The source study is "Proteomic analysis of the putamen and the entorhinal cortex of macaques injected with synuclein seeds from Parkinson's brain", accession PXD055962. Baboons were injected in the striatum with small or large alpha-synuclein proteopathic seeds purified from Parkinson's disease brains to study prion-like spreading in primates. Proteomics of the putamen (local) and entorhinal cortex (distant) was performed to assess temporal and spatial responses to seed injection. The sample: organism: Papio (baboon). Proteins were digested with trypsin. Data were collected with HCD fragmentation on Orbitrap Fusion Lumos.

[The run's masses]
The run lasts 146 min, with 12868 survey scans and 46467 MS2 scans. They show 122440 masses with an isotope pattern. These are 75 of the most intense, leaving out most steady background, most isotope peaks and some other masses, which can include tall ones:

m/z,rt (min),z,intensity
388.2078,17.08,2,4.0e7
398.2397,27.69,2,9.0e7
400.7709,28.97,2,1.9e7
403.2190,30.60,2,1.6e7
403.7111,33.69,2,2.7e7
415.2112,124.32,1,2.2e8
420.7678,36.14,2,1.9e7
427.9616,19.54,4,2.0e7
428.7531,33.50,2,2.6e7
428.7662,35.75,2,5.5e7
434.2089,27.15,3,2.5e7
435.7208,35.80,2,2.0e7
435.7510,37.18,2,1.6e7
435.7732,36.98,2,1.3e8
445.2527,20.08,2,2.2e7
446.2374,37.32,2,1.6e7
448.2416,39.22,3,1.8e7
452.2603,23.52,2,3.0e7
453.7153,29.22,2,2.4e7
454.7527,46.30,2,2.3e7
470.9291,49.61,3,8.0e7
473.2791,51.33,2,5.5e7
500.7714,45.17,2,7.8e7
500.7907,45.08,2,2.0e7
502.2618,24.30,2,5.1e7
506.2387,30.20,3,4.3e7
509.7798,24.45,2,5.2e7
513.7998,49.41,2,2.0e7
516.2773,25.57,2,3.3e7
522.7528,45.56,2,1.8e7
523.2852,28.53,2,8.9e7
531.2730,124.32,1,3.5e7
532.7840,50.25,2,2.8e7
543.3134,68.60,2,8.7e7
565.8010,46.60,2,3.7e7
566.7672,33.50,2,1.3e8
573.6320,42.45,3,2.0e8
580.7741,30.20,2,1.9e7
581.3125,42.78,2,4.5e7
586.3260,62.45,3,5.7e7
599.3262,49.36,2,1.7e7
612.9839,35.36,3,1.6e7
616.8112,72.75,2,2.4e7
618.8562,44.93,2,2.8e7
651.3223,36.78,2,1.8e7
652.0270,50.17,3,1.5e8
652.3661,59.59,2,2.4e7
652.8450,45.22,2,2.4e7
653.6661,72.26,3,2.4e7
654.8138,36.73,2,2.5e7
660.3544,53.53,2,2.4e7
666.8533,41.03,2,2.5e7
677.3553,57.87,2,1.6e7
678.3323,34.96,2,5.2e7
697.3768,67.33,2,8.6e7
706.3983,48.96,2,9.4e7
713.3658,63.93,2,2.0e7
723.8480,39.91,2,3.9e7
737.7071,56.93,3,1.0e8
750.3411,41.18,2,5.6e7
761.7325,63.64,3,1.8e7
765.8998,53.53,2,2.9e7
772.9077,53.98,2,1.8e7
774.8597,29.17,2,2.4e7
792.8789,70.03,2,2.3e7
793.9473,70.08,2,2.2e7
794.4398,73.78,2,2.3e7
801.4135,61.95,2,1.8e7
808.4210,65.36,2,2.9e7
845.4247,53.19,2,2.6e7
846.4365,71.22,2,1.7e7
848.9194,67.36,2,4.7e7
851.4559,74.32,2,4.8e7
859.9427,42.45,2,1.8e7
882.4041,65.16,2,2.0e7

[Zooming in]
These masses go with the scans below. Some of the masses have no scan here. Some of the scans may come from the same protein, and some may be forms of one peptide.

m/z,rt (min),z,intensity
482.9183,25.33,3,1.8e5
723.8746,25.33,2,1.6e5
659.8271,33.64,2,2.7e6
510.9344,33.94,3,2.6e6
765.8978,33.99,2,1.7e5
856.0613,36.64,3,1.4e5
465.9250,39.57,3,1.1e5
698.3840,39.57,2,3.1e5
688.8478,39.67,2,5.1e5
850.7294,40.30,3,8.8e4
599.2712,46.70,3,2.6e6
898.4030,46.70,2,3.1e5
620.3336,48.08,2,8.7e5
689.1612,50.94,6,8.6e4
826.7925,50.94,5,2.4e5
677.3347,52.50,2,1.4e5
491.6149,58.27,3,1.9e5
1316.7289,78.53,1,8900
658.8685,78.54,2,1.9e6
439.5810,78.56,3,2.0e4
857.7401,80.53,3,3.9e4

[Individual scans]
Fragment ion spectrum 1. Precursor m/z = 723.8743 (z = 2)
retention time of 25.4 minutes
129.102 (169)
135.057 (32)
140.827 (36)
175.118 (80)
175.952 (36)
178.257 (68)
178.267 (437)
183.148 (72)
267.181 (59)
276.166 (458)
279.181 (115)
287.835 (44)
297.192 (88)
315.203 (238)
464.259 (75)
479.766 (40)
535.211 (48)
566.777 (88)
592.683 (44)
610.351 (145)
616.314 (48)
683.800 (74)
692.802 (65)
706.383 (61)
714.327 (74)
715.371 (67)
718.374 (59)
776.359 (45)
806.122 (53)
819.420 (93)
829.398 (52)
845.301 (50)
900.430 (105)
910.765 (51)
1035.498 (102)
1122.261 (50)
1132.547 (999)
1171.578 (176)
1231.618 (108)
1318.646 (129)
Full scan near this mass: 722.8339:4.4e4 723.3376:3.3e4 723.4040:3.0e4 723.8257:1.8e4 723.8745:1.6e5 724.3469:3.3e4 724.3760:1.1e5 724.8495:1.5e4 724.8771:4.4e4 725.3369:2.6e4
Candidate: KSVPSETVVEDTR (prob. 99%)
Ion assignments:
129.102 (169) [n/a]
135.057 (32) [n/a]
140.827 (36) [n/a]
175.118 (80) [y1]
175.952 (36) [n/a]
178.257 (68) [n/a]
178.267 (437) [n/a]
183.148 (72) [n/a]
267.181 (59) [n/a]
276.166 (458) [y2]
279.181 (115) [n/a]
287.835 (44) [n/a]
297.192 (88) [b3-H2O]
315.203 (238) [b3]
464.259 (75) [b9^2]
479.766 (40) [n/a]
535.211 (48) [n/a]
566.777 (88) [y10^2]
592.683 (44) [n/a]
610.351 (145) [n/a]
616.314 (48) [y11^2]
683.800 (74) [n/a]
692.802 (65) [n/a]
706.383 (61) [n/a]
714.327 (74) [n/a]
715.371 (67) [n/a]
718.374 (59) [y6]
776.359 (45) [n/a]
806.122 (53) [n/a]
819.420 (93) [y7]
829.398 (52) [n/a]
845.301 (50) [n/a]
900.430 (105) [n/a]
910.765 (51) [n/a]
1035.498 (102) [y9]
1122.261 (50) [n/a]
1132.547 (999) [y10]
1171.578 (176) [b11]
1231.618 (108) [y11]
1318.646 (129) [y12]

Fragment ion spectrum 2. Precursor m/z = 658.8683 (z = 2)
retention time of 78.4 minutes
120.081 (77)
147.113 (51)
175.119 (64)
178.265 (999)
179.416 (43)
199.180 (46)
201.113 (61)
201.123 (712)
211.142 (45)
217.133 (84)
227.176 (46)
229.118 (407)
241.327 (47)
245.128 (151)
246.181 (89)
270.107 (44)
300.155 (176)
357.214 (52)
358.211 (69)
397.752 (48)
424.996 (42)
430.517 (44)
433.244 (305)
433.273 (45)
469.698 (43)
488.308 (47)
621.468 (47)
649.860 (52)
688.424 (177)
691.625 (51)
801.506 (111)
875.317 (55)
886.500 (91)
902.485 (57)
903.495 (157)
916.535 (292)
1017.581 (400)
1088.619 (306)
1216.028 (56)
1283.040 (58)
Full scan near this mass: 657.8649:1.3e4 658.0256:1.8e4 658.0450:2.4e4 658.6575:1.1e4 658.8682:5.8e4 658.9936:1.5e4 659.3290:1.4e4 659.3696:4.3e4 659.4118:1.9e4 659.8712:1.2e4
Candidate: DLATDLSLIEVK (prob. 99%)
Ion assignments:
120.081 (77) [n/a]
147.113 (51) [y1]
175.119 (64) [n/a]
178.265 (999) [n/a]
179.416 (43) [n/a]
199.180 (46) [internal-LI-CO]
201.113 (61) [n/a]
201.123 (712) [a2]
211.142 (45) [n/a]
217.133 (84) [n/a]
227.176 (46) [internal-LI]
229.118 (407) [b2]
241.327 (47) [n/a]
245.128 (151) [n/a]
246.181 (89) [y2]
270.107 (44) [n/a]
300.155 (176) [b3]
357.214 (52) [y3-H2O]
358.211 (69) [n/a]
397.752 (48) [n/a]
424.996 (42) [n/a]
430.517 (44) [n/a]
433.244 (305) [n/a]
433.273 (45) [n/a]
469.698 (43) [n/a]
488.308 (47) [y4]
621.468 (47) [n/a]
649.860 (52) [p-H2O^2]
688.424 (177) [y6]
691.625 (51) [n/a]
801.506 (111) [y7]
875.317 (55) [n/a]
886.500 (91) [n/a]
902.485 (57) [n/a]
903.495 (157) [n/a]
916.535 (292) [y8]
1017.581 (400) [y9]
1088.619 (306) [y10]
1216.028 (56) [n/a]
1283.040 (58) [n/a]

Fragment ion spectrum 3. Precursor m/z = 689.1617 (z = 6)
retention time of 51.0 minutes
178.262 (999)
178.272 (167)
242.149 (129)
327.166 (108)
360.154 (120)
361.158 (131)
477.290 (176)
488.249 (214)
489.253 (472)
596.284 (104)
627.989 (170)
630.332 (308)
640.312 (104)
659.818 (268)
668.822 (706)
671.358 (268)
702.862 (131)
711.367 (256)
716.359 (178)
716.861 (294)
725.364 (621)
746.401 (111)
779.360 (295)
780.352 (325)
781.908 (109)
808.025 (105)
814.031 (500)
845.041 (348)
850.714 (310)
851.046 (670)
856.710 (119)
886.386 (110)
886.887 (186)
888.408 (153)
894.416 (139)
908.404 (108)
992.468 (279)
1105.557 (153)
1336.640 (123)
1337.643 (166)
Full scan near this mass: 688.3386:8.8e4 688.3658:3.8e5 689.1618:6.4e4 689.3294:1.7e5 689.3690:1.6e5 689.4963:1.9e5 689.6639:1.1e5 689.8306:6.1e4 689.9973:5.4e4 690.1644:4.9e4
Candidate: ESKPPKPADEEAGIIQTSTEHIFSEQKDEEPTTDMSK (prob. 90%)
Ion assignments:
178.262 (999) [n/a]
178.272 (167) [n/a]
242.149 (129) [internal-IQ]
327.166 (108) [b3-H2O]
360.154 (120) [n/a]
361.158 (131) [n/a]
477.290 (176) [n/a]
488.249 (214) [n/a]
489.253 (472) [n/a]
596.284 (104) [b11-NH3^2]
627.989 (170) [n/a]
630.332 (308) [n/a]
640.312 (104) [b12^2]
659.818 (268) [b13-H2O^2]
668.822 (706) [b13^2]
671.358 (268) [n/a]
702.862 (131) [n/a]
711.367 (256) [n/a]
716.359 (178) [b14-H2O^2]
716.861 (294) [b14-H2O^2 M+1]
725.364 (621) [b14^2]
746.401 (111) [n/a]
779.360 (295) [y7]
780.352 (325) [y20^3]
781.908 (109) [b15^2]
808.025 (105) [n/a]
814.031 (500) [y21^3]
845.041 (348) [n/a]
850.714 (310) [n/a]
851.046 (670) [n/a]
856.710 (119) [y22^3]
886.386 (110) [y15^2]
886.887 (186) [y15^2 M+1]
888.408 (153) [n/a]
894.416 (139) [y23^3]
908.404 (108) [y8]
992.468 (279) [n/a]
1105.557 (153) [n/a]
1336.640 (123) [b13]
1337.643 (166) [b13 M+1]

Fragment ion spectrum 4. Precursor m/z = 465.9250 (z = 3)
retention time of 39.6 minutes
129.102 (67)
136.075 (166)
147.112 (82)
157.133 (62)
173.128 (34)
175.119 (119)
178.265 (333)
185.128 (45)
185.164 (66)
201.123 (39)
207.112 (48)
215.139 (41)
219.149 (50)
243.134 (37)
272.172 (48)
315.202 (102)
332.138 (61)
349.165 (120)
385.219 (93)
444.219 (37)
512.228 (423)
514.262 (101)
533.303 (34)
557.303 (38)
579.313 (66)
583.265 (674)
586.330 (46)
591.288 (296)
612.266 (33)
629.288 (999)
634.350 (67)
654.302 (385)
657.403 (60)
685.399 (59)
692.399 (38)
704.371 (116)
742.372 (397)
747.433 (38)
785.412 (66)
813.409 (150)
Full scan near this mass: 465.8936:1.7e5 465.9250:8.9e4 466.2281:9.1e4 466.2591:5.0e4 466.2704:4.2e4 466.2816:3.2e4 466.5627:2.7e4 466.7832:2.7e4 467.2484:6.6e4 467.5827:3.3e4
Candidate: RVYGDIIYTPAK (prob. 90%)
Ion assignments:
129.102 (67) [y1-H2O]
136.075 (166) [imm. Y]
147.112 (82) [y1]
157.133 (62) [n/a]
173.128 (34) [n/a]
175.119 (119) [n/a]
178.265 (333) [n/a]
185.128 (45) [n/a]
185.164 (66) [n/a]
201.123 (39) [y2-NH3]
207.112 (48) [n/a]
215.139 (41) [n/a]
219.149 (50) [n/a]
243.134 (37) [n/a]
272.172 (48) [n/a]
315.202 (102) [y3]
332.138 (61) [n/a]
349.165 (120) [n/a]
385.219 (93) [n/a]
444.219 (37) [n/a]
512.228 (423) [n/a]
514.262 (101) [n/a]
533.303 (34) [n/a]
557.303 (38) [n/a]
579.313 (66) [y5]
583.265 (674) [n/a]
586.330 (46) [n/a]
591.288 (296) [b5]
612.266 (33) [n/a]
629.288 (999) [n/a]
634.350 (67) [n/a]
654.302 (385) [n/a]
657.403 (60) [n/a]
685.399 (59) [n/a]
692.399 (38) [y6]
704.371 (116) [b6]
742.372 (397) [n/a]
747.433 (38) [n/a]
785.412 (66) [n/a]
813.409 (150) [n/a]

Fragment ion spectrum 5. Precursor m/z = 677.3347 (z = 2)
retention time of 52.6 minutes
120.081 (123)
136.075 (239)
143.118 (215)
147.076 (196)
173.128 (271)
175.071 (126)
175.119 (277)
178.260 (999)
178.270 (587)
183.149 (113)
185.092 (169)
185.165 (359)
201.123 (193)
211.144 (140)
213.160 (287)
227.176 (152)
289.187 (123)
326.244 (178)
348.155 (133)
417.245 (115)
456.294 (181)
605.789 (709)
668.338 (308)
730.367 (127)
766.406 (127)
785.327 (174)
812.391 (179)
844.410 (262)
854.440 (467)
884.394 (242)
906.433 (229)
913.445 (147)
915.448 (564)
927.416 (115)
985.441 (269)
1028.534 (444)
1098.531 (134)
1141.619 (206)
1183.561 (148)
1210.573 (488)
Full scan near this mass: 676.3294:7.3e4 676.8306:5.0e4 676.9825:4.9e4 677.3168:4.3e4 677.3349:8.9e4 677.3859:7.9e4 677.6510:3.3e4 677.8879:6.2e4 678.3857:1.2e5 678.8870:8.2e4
Candidate: GIDDVSVTSFSAR (prob. 90%)
Ion assignments:
120.081 (123) [imm. F]
136.075 (239) [n/a]
143.118 (215) [a2]
147.076 (196) [n/a]
173.128 (271) [n/a]
175.071 (126) [n/a]
175.119 (277) [y1]
178.260 (999) [n/a]
178.270 (587) [n/a]
183.149 (113) [n/a]
185.092 (169) [n/a]
185.165 (359) [n/a]
201.123 (193) [n/a]
211.144 (140) [n/a]
213.160 (287) [n/a]
227.176 (152) [n/a]
289.187 (123) [n/a]
326.244 (178) [n/a]
348.155 (133) [n/a]
417.245 (115) [n/a]
456.294 (181) [n/a]
605.789 (709) [n/a]
668.338 (308) [y6]
730.367 (127) [n/a]
766.406 (127) [n/a]
785.327 (174) [n/a]
812.391 (179) [n/a]
844.410 (262) [n/a]
854.440 (467) [y8]
884.394 (242) [n/a]
906.433 (229) [n/a]
913.445 (147) [n/a]
915.448 (564) [n/a]
927.416 (115) [n/a]
985.441 (269) [n/a]
1028.534 (444) [n/a]
1098.531 (134) [n/a]
1141.619 (206) [n/a]
1183.561 (148) [y11]
1210.573 (488) [n/a]

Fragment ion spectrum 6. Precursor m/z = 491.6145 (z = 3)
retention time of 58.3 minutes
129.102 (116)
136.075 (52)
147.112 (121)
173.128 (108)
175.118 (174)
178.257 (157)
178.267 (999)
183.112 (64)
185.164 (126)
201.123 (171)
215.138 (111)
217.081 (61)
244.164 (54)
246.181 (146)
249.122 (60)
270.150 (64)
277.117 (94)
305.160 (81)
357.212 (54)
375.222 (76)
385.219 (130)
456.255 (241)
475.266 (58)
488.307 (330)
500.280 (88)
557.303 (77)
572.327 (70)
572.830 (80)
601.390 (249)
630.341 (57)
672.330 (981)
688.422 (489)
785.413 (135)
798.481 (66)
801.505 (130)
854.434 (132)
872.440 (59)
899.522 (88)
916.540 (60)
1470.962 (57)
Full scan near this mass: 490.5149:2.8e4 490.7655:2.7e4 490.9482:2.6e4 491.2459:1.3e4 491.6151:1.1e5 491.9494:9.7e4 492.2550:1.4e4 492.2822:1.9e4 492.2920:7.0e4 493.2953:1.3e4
Against scan 2, this peptide measures about 156.10 Da heavier. Shared peaks include that scan's y1, y2, y4, y6, y7 and y8. Shifted by that mass: scan 2's b2 to 385.219 (b3 here), b3 to 456.255 (b4 here).
Candidate: RDLATDLSLIEVK (prob. 99%)
Ion assignments:
129.102 (116) [y1-H2O]
136.075 (52) [n/a]
147.112 (121) [y1]
173.128 (108) [internal-LS-CO]
175.118 (174) [n/a]
178.257 (157) [n/a]
178.267 (999) [n/a]
183.112 (64) [internal-LS-H2O]
185.164 (126) [n/a]
201.123 (171) [internal-LS]
215.138 (111) [n/a]
217.081 (61) [internal-TD]
244.164 (54) [n/a]
246.181 (146) [y2]
249.122 (60) [n/a]
270.150 (64) [b5-H2O^2]
277.117 (94) [n/a]
305.160 (81) [n/a]
357.212 (54) [y3-H2O]
375.222 (76) [y3]
385.219 (130) [b3]
456.255 (241) [b4]
475.266 (58) [n/a]
488.307 (330) [y4]
500.280 (88) [n/a]
557.303 (77) [b5]
572.327 (70) [n/a]
572.830 (80) [n/a]
601.390 (249) [y5]
630.341 (57) [n/a]
672.330 (981) [b6]
688.422 (489) [y6]
785.413 (135) [b7]
798.481 (66) [n/a]
801.505 (130) [y7]
854.434 (132) [b8-H2O]
872.440 (59) [b8]
899.522 (88) [n/a]
916.540 (60) [y8]
1470.962 (57) [n/a]

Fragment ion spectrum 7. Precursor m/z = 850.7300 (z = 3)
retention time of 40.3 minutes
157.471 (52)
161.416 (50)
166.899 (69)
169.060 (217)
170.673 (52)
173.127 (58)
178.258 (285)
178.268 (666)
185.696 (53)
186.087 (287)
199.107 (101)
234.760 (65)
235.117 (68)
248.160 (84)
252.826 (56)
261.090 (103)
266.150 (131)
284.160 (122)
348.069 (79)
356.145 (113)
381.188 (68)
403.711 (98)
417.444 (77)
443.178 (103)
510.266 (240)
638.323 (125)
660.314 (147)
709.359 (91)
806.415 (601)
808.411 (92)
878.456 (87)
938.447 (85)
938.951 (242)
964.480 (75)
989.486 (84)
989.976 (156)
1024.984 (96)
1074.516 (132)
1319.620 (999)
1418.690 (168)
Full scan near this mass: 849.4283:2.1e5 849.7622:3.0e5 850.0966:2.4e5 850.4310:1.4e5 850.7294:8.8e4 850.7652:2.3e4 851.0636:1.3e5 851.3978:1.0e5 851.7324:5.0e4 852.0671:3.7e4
Candidate: GQMESSAEAQIVPEESAPAGAPHEK (prob. 90%)
Ion assignments:
157.471 (52) [n/a]
161.416 (50) [n/a]
166.899 (69) [n/a]
169.060 (217) [b2-NH3]
170.673 (52) [n/a]
173.127 (58) [n/a]
178.258 (285) [n/a]
178.268 (666) [n/a]
185.696 (53) [n/a]
186.087 (287) [b2]
199.107 (101) [n/a]
234.760 (65) [n/a]
235.117 (68) [internal-PH]
248.160 (84) [n/a]
252.826 (56) [n/a]
261.090 (103) [internal-ME]
266.150 (131) [n/a]
284.160 (122) [n/a]
348.069 (79) [n/a]
356.145 (113) [internal-PEE]
381.188 (68) [n/a]
403.711 (98) [y8^2]
417.444 (77) [n/a]
443.178 (103) [internal-PEES]
510.266 (240) [y4]
638.323 (125) [y6]
660.314 (147) [y13^2]
709.359 (91) [y7]
806.415 (601) [y8]
808.411 (92) [n/a]
878.456 (87) [n/a]
938.447 (85) [n/a]
938.951 (242) [n/a]
964.480 (75) [y10]
989.486 (84) [n/a]
989.976 (156) [n/a]
1024.984 (96) [n/a]
1074.516 (132) [n/a]
1319.620 (999) [y13]
1418.690 (168) [y14]

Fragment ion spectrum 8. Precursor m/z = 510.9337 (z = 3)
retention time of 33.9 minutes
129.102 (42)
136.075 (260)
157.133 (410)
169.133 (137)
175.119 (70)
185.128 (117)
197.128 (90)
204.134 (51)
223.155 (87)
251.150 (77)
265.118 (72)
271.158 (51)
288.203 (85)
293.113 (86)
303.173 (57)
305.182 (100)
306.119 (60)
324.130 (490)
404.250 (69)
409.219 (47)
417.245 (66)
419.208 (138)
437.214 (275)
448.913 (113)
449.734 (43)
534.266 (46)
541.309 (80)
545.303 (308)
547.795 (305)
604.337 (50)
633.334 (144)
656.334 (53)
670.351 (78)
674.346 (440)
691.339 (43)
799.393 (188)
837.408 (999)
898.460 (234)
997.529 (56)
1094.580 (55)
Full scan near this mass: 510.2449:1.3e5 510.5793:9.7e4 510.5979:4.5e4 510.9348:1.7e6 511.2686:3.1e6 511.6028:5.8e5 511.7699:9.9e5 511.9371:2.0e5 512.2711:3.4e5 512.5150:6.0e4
Candidate: DAHIPVVEEHVTGK (prob. 99%)
Ion assignments:
129.102 (42) [y1-H2O]
136.075 (260) [n/a]
157.133 (410) [n/a]
169.133 (137) [internal-PV-CO]
175.119 (70) [n/a]
185.128 (117) [n/a]
197.128 (90) [internal-PV]
204.134 (51) [y2]
223.155 (87) [internal-HI-CO]
251.150 (77) [internal-HI]
265.118 (72) [n/a]
271.158 (51) [y5^2]
288.203 (85) [n/a]
293.113 (86) [n/a]
303.173 (57) [n/a]
305.182 (100) [y3]
306.119 (60) [b3-H2O]
324.130 (490) [b3]
404.250 (69) [y4]
409.219 (47) [a4]
417.245 (66) [n/a]
419.208 (138) [b4-H2O]
437.214 (275) [b4]
448.913 (113) [y12^3]
449.734 (43) [y8^2]
534.266 (46) [b5]
541.309 (80) [y5]
545.303 (308) [n/a]
547.795 (305) [y10^2]
604.337 (50) [y11^2]
633.334 (144) [b6]
656.334 (53) [n/a]
670.351 (78) [y6]
674.346 (440) [n/a]
691.339 (43) [internal-PVVEEH]
799.393 (188) [y7]
837.408 (999) [n/a]
898.460 (234) [y8]
997.529 (56) [y9]
1094.580 (55) [y10]
Apparently also in the isolation window: ALYEQEIR (2+, m/z 511.27): y1 175.119, b2 185.128, y2 288.203, y3 417.245, y4 545.303, y5 674.346, y6 837.408

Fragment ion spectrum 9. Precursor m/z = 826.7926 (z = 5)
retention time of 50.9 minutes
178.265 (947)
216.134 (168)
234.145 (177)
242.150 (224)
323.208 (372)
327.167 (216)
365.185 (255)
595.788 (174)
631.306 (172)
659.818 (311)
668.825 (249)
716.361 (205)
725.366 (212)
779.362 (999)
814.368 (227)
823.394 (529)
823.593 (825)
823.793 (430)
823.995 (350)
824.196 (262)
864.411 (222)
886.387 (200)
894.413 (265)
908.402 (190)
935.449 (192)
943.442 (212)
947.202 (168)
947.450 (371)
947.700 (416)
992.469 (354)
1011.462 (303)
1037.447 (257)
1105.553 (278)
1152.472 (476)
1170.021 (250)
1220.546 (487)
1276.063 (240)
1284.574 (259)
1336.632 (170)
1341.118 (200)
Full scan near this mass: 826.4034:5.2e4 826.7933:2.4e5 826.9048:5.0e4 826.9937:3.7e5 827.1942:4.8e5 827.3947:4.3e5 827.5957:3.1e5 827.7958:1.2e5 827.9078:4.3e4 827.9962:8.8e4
Same neutral mass as scan 3, at another charge and at about the same time. Shared peaks include that scan's b13, b13^2, b14^2, y7, y8, y15^2 and y23^3.
Candidate: ESKPPKPADEEAGIIQTSTEHIFSEQKDEEPTTDMSK (prob. 90%)
Ion assignments:
178.265 (947) [n/a]
216.134 (168) [y2-H2O]
234.145 (177) [y2]
242.150 (224) [internal-IQ]
323.208 (372) [internal-KPP]
327.167 (216) [b3-H2O]
365.185 (255) [y3]
595.788 (174) [b11-H2O^2]
631.306 (172) [b12-H2O^2]
659.818 (311) [b13-H2O^2]
668.825 (249) [b13^2]
716.361 (205) [b14-H2O^2]
725.366 (212) [b14^2]
779.362 (999) [y7]
814.368 (227) [n/a]
823.394 (529) [p-NH3^5]
823.593 (825) [p-NH3^5 M+1]
823.793 (430) [p-NH3^5 M+2]
823.995 (350) [p-NH3^5 M+3]
824.196 (262) [n/a]
864.411 (222) [n/a]
886.387 (200) [y15^2]
894.413 (265) [y23^3]
908.402 (190) [y8]
935.449 (192) [n/a]
943.442 (212) [n/a]
947.202 (168) [n/a]
947.450 (371) [n/a]
947.700 (416) [n/a]
992.469 (354) [n/a]
1011.462 (303) [y17^2]
1037.447 (257) [y9]
1105.553 (278) [n/a]
1152.472 (476) [y10]
1170.021 (250) [y20^2]
1220.546 (487) [y21^2]
1276.063 (240) [y22-NH3^2]
1284.574 (259) [y22^2]
1336.632 (170) [b13]
1341.118 (200) [y23^2]

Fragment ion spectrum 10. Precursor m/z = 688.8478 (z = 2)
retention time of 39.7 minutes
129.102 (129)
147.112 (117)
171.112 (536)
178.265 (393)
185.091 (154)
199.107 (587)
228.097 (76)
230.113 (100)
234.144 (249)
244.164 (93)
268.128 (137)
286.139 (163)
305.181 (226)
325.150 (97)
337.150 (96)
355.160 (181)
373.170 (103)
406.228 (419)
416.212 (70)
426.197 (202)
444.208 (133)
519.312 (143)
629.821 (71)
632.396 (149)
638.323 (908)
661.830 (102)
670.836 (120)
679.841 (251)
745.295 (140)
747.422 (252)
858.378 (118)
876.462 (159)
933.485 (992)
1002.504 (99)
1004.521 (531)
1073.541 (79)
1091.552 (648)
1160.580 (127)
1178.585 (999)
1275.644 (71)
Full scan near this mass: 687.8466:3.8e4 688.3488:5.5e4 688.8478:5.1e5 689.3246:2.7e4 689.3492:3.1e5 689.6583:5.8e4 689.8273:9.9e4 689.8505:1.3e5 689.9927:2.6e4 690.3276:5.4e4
Candidate: TPSSAGEDLLTASK (prob. 99%)
Ion assignments:
129.102 (129) [y1-H2O]
147.112 (117) [y1]
171.112 (536) [a2]
178.265 (393) [n/a]
185.091 (154) [internal-PS]
199.107 (587) [b2]
228.097 (76) [n/a]
230.113 (100) [n/a]
234.144 (249) [y2]
244.164 (93) [n/a]
268.128 (137) [b3-H2O]
286.139 (163) [b3]
305.181 (226) [y3]
325.150 (97) [n/a]
337.150 (96) [n/a]
355.160 (181) [b4-H2O]
373.170 (103) [b4]
406.228 (419) [y4]
416.212 (70) [a5]
426.197 (202) [b5-H2O]
444.208 (133) [b5]
519.312 (143) [y5]
629.821 (71) [n/a]
632.396 (149) [y6]
638.323 (908) [y13^2]
661.830 (102) [n/a]
670.836 (120) [n/a]
679.841 (251) [p-H2O^2]
745.295 (140) [b8]
747.422 (252) [y7]
858.378 (118) [b9]
876.462 (159) [y8]
933.485 (992) [y9]
1002.504 (99) [n/a]
1004.521 (531) [y10]
1073.541 (79) [y11-H2O]
1091.552 (648) [y11]
1160.580 (127) [y12-H2O]
1178.585 (999) [y12]
1275.644 (71) [y13]

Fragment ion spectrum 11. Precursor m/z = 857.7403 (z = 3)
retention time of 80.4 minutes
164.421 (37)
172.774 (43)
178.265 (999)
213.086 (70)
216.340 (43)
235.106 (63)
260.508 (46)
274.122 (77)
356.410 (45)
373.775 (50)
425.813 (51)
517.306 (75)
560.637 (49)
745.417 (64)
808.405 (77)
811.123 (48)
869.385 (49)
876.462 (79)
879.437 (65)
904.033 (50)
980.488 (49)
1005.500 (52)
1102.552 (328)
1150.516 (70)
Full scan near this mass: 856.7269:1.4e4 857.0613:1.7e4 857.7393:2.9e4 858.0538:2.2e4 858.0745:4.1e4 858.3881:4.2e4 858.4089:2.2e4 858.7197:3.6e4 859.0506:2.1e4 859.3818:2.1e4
Candidate: DFYKN[Deamidated]GTVM[Oxidation]APDLPEMLDLAGTR (prob. 60%)
Ion assignments:
164.421 (37) [n/a]
172.774 (43) [n/a]
178.265 (999) [n/a]
213.086 (70) [n/a]
216.340 (43) [n/a]
235.106 (63) [a2]
260.508 (46) [n/a]
274.122 (77) [n/a]
356.410 (45) [n/a]
373.775 (50) [n/a]
425.813 (51) [n/a]
517.306 (75) [y5]
560.637 (49) [n/a]
745.417 (64) [y7]
808.405 (77) [n/a]
811.123 (48) [n/a]
869.385 (49) [n/a]
876.462 (79) [y8]
879.437 (65) [n/a]
904.033 (50) [n/a]
980.488 (49) [n/a]
1005.500 (52) [y9]
1102.552 (328) [y10]
1150.516 (70) [n/a]

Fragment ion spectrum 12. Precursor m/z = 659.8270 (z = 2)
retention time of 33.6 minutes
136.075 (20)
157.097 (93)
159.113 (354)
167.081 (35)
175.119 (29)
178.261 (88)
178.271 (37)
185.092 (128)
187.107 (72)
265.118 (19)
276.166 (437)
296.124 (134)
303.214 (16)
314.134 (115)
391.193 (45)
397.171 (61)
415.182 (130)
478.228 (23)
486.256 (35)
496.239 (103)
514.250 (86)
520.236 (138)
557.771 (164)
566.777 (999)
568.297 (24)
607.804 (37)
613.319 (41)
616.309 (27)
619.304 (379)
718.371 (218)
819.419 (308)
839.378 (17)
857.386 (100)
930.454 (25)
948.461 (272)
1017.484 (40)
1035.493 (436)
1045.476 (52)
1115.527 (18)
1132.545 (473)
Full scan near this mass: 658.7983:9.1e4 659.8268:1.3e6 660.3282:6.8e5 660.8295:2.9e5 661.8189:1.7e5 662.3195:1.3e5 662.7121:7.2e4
Relative to scan 1, this peptide measures about 128.09 Da lighter. Shared peaks include scan 1's y1, y2, y6, y7, y9, y10, y10^2 and y11^2. Moved by the same mass: that scan's b3 to 187.107 (b2 here).
Candidate: SVPSETVVEDTR (prob. 99%)
Ion assignments:
136.075 (20) [n/a]
157.097 (93) [internal-PS-CO]
159.113 (354) [a2]
167.081 (35) [internal-PS-H2O]
175.119 (29) [y1]
178.261 (88) [n/a]
178.271 (37) [n/a]
185.092 (128) [internal-PS]
187.107 (72) [b2]
265.118 (19) [n/a]
276.166 (437) [y2]
296.124 (134) [internal-PSE-H2O]
303.214 (16) [n/a]
314.134 (115) [internal-PSE]
391.193 (45) [y3]
397.171 (61) [n/a]
415.182 (130) [internal-PSET]
478.228 (23) [n/a]
486.256 (35) [n/a]
496.239 (103) [n/a]
514.250 (86) [internal-PSETV]
520.236 (138) [y4]
557.771 (164) [y10-H2O^2]
566.777 (999) [y10^2]
568.297 (24) [n/a]
607.804 (37) [n/a]
613.319 (41) [internal-PSETVV]
616.309 (27) [y11^2]
619.304 (379) [y5]
718.371 (218) [y6]
819.419 (308) [y7]
839.378 (17) [n/a]
857.386 (100) [n/a]
930.454 (25) [y8-H2O]
948.461 (272) [y8]
1017.484 (40) [y9-H2O]
1035.493 (436) [y9]
1045.476 (52) [n/a]
1115.527 (18) [y10-NH3]
1132.545 (473) [y10]

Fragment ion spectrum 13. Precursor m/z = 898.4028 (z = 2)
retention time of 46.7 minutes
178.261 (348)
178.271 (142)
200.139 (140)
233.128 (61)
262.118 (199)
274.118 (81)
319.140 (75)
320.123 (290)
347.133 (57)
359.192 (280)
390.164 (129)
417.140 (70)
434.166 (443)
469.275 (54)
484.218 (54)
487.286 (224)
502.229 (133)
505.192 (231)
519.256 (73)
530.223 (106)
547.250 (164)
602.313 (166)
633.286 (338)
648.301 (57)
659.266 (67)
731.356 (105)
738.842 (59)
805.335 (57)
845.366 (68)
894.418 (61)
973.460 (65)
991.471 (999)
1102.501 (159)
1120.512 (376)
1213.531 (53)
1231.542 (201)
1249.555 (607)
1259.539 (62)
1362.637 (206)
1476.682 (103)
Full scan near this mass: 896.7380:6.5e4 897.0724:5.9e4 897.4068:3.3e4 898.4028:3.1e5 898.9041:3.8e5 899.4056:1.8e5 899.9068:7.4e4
Candidate: DGFNIEEPYEDKPDK (prob. 99%)
Ion assignments:
178.261 (348) [n/a]
178.271 (142) [n/a]
200.139 (140) [n/a]
233.128 (61) [n/a]
262.118 (199) [internal-FN]
274.118 (81) [n/a]
319.140 (75) [internal-GFN]
320.123 (290) [b3]
347.133 (57) [n/a]
359.192 (280) [y3]
390.164 (129) [internal-EPY]
417.140 (70) [b4-NH3]
434.166 (443) [b4]
469.275 (54) [y4-H2O]
484.218 (54) [n/a]
487.286 (224) [y4]
502.229 (133) [n/a]
505.192 (231) [internal-PYED]
519.256 (73) [a5]
530.223 (106) [b5-NH3]
547.250 (164) [b5]
602.313 (166) [y5]
633.286 (338) [internal-PYEDK]
648.301 (57) [n/a]
659.266 (67) [b6-NH3]
731.356 (105) [y6]
738.842 (59) [y12^2]
805.335 (57) [b7]
845.366 (68) [n/a]
894.418 (61) [y7]
973.460 (65) [y8-H2O]
991.471 (999) [y8]
1102.501 (159) [y9-H2O]
1120.512 (376) [y9]
1213.531 (53) [n/a]
1231.542 (201) [y10-H2O]
1249.555 (607) [y10]
1259.539 (62) [n/a]
1362.637 (206) [y11]
1476.682 (103) [y12]

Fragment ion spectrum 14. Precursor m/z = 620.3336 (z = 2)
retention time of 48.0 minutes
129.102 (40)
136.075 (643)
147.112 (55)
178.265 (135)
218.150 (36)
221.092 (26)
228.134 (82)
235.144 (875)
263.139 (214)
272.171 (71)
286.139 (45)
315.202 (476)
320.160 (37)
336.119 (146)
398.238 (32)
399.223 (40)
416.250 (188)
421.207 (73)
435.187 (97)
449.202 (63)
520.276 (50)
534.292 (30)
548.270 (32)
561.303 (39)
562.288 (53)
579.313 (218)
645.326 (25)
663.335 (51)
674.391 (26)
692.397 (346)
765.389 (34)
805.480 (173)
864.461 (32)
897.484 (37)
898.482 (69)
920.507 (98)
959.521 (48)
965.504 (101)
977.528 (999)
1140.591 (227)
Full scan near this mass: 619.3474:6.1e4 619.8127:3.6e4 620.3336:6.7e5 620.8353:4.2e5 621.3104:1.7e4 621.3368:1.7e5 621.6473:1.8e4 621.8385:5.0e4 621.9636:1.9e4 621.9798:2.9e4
Against scan 4, the neutral mass is about 156.10 Da lighter. Recurring here: that scan's y1, y3, y5 and y6. Shifted by that mass: that scan's b5 to 435.187 (b4 here), b6 to 548.270 (b5 here).
Candidate: VYGDIIYTPAK (prob. 99%)
Ion assignments:
129.102 (40) [y1-H2O]
136.075 (643) [imm. Y]
147.112 (55) [y1]
178.265 (135) [n/a]
218.150 (36) [y2]
221.092 (26) [internal-YG]
228.134 (82) [n/a]
235.144 (875) [a2]
263.139 (214) [b2]
272.171 (71) [n/a]
286.139 (45) [internal-GDI]
315.202 (476) [y3]
320.160 (37) [b3]
336.119 (146) [internal-YGD]
398.238 (32) [y4-H2O]
399.223 (40) [y4-NH3]
416.250 (188) [y4]
421.207 (73) [n/a]
435.187 (97) [b4]
449.202 (63) [internal-YGDI]
520.276 (50) [a5]
534.292 (30) [n/a]
548.270 (32) [b5]
561.303 (39) [y5-H2O]
562.288 (53) [y5-NH3]
579.313 (218) [y5]
645.326 (25) [n/a]
663.335 (51) [n/a]
674.391 (26) [y6-H2O]
692.397 (346) [y6]
765.389 (34) [n/a]
805.480 (173) [y7]
864.461 (32) [n/a]
897.484 (37) [n/a]
898.482 (69) [n/a]
920.507 (98) [y8]
959.521 (48) [y9-H2O]
965.504 (101) [n/a]
977.528 (999) [y9]
1140.591 (227) [y10]

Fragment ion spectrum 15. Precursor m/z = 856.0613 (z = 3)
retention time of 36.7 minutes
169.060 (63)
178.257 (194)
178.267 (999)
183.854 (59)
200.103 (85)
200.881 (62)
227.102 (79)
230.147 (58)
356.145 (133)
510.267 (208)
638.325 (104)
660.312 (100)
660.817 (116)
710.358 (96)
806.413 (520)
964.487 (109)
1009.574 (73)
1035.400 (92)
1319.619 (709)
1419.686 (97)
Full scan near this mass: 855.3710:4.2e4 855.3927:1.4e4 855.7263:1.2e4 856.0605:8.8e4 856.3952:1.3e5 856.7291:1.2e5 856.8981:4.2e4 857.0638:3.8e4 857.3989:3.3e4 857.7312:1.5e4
Compared with scan 7, this peptide measures about 15.99 Da heavier. The peaks in common include that scan's y4, y6, y8, y10, y13 and y13^2.
Candidate: GQM[Oxidation]ESSAEAQIVPEESAPAGAPHEK (prob. 90%)
Ion assignments:
169.060 (63) [b2-NH3]
178.257 (194) [n/a]
178.267 (999) [n/a]
183.854 (59) [n/a]
200.103 (85) [internal-AQ]
200.881 (62) [n/a]
227.102 (79) [internal-PE]
230.147 (58) [n/a]
356.145 (133) [internal-PEE]
510.267 (208) [y4]
638.325 (104) [y6]
660.312 (100) [y13^2]
660.817 (116) [y13^2 M+1]
710.358 (96) [n/a]
806.413 (520) [y8]
964.487 (109) [y10]
1009.574 (73) [n/a]
1035.400 (92) [b10]
1319.619 (709) [y13]
1419.686 (97) [n/a]

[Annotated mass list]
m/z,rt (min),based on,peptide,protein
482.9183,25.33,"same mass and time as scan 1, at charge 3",KSVPSETVVEDTR,MAP2
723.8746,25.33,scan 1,KSVPSETVVEDTR,MAP2
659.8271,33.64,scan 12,SVPSETVVEDTR,MAP2
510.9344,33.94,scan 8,DAHIPVVEEHVTGK,MAP2
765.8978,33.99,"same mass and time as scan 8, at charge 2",DAHIPVVEEHVTGK,MAP2
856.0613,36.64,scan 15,GQM[Oxidation]ESSAEAQIVPEESAPAGAPHEK,MAP2
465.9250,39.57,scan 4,RVYGDIIYTPAK,ALDH5A1
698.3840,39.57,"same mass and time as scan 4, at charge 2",RVYGDIIYTPAK,ALDH5A1
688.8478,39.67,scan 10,TPSSAGEDLLTASK,MAP2
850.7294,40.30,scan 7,GQMESSAEAQIVPEESAPAGAPHEK,MAP2
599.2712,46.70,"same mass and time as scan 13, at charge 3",DGFNIEEPYEDKPDK,MAP2
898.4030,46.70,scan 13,DGFNIEEPYEDKPDK,MAP2
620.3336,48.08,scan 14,VYGDIIYTPAK,ALDH5A1
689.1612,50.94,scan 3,ESKPPKPADEEAGIIQTSTEHIFSEQKDEEPTTDMSK,MAP2
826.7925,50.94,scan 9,ESKPPKPADEEAGIIQTSTEHIFSEQKDEEPTTDMSK,MAP2
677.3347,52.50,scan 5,GIDDVSVTSFSAR,NIF3L1
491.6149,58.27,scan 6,RDLATDLSLIEVK,MAP2
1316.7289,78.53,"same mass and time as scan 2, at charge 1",DLATDLSLIEVK,MAP2
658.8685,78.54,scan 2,DLATDLSLIEVK,MAP2
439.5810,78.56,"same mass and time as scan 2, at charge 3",DLATDLSLIEVK,MAP2
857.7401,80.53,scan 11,DFYKN[Deamidated]GTVM[Oxidation]APDLPEMLDLAGTR (uncertain),"MAP2, if the peptide is right"

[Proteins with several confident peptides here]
- Scans 1, 2, 3, 6, 7, 8, 9, 10, 12, 13 and 15: 9 peptides of Microtubule-associated protein (MAP2, A0A8I5NUT6, Papio anubis). These scans cover residues 189-213, 227-240, 446-460, 475-488, 541-577, 914-926 and 988-1000 of its 1994 residues. Scan 11 may belong here too.
- Scans 4 and 14: 2 peptides of Succinate-semialdehyde dehydrogenase (ALDH5A1, A0A096NLC1, Papio anubis). These scans cover residues 173-184 of its 535 residues.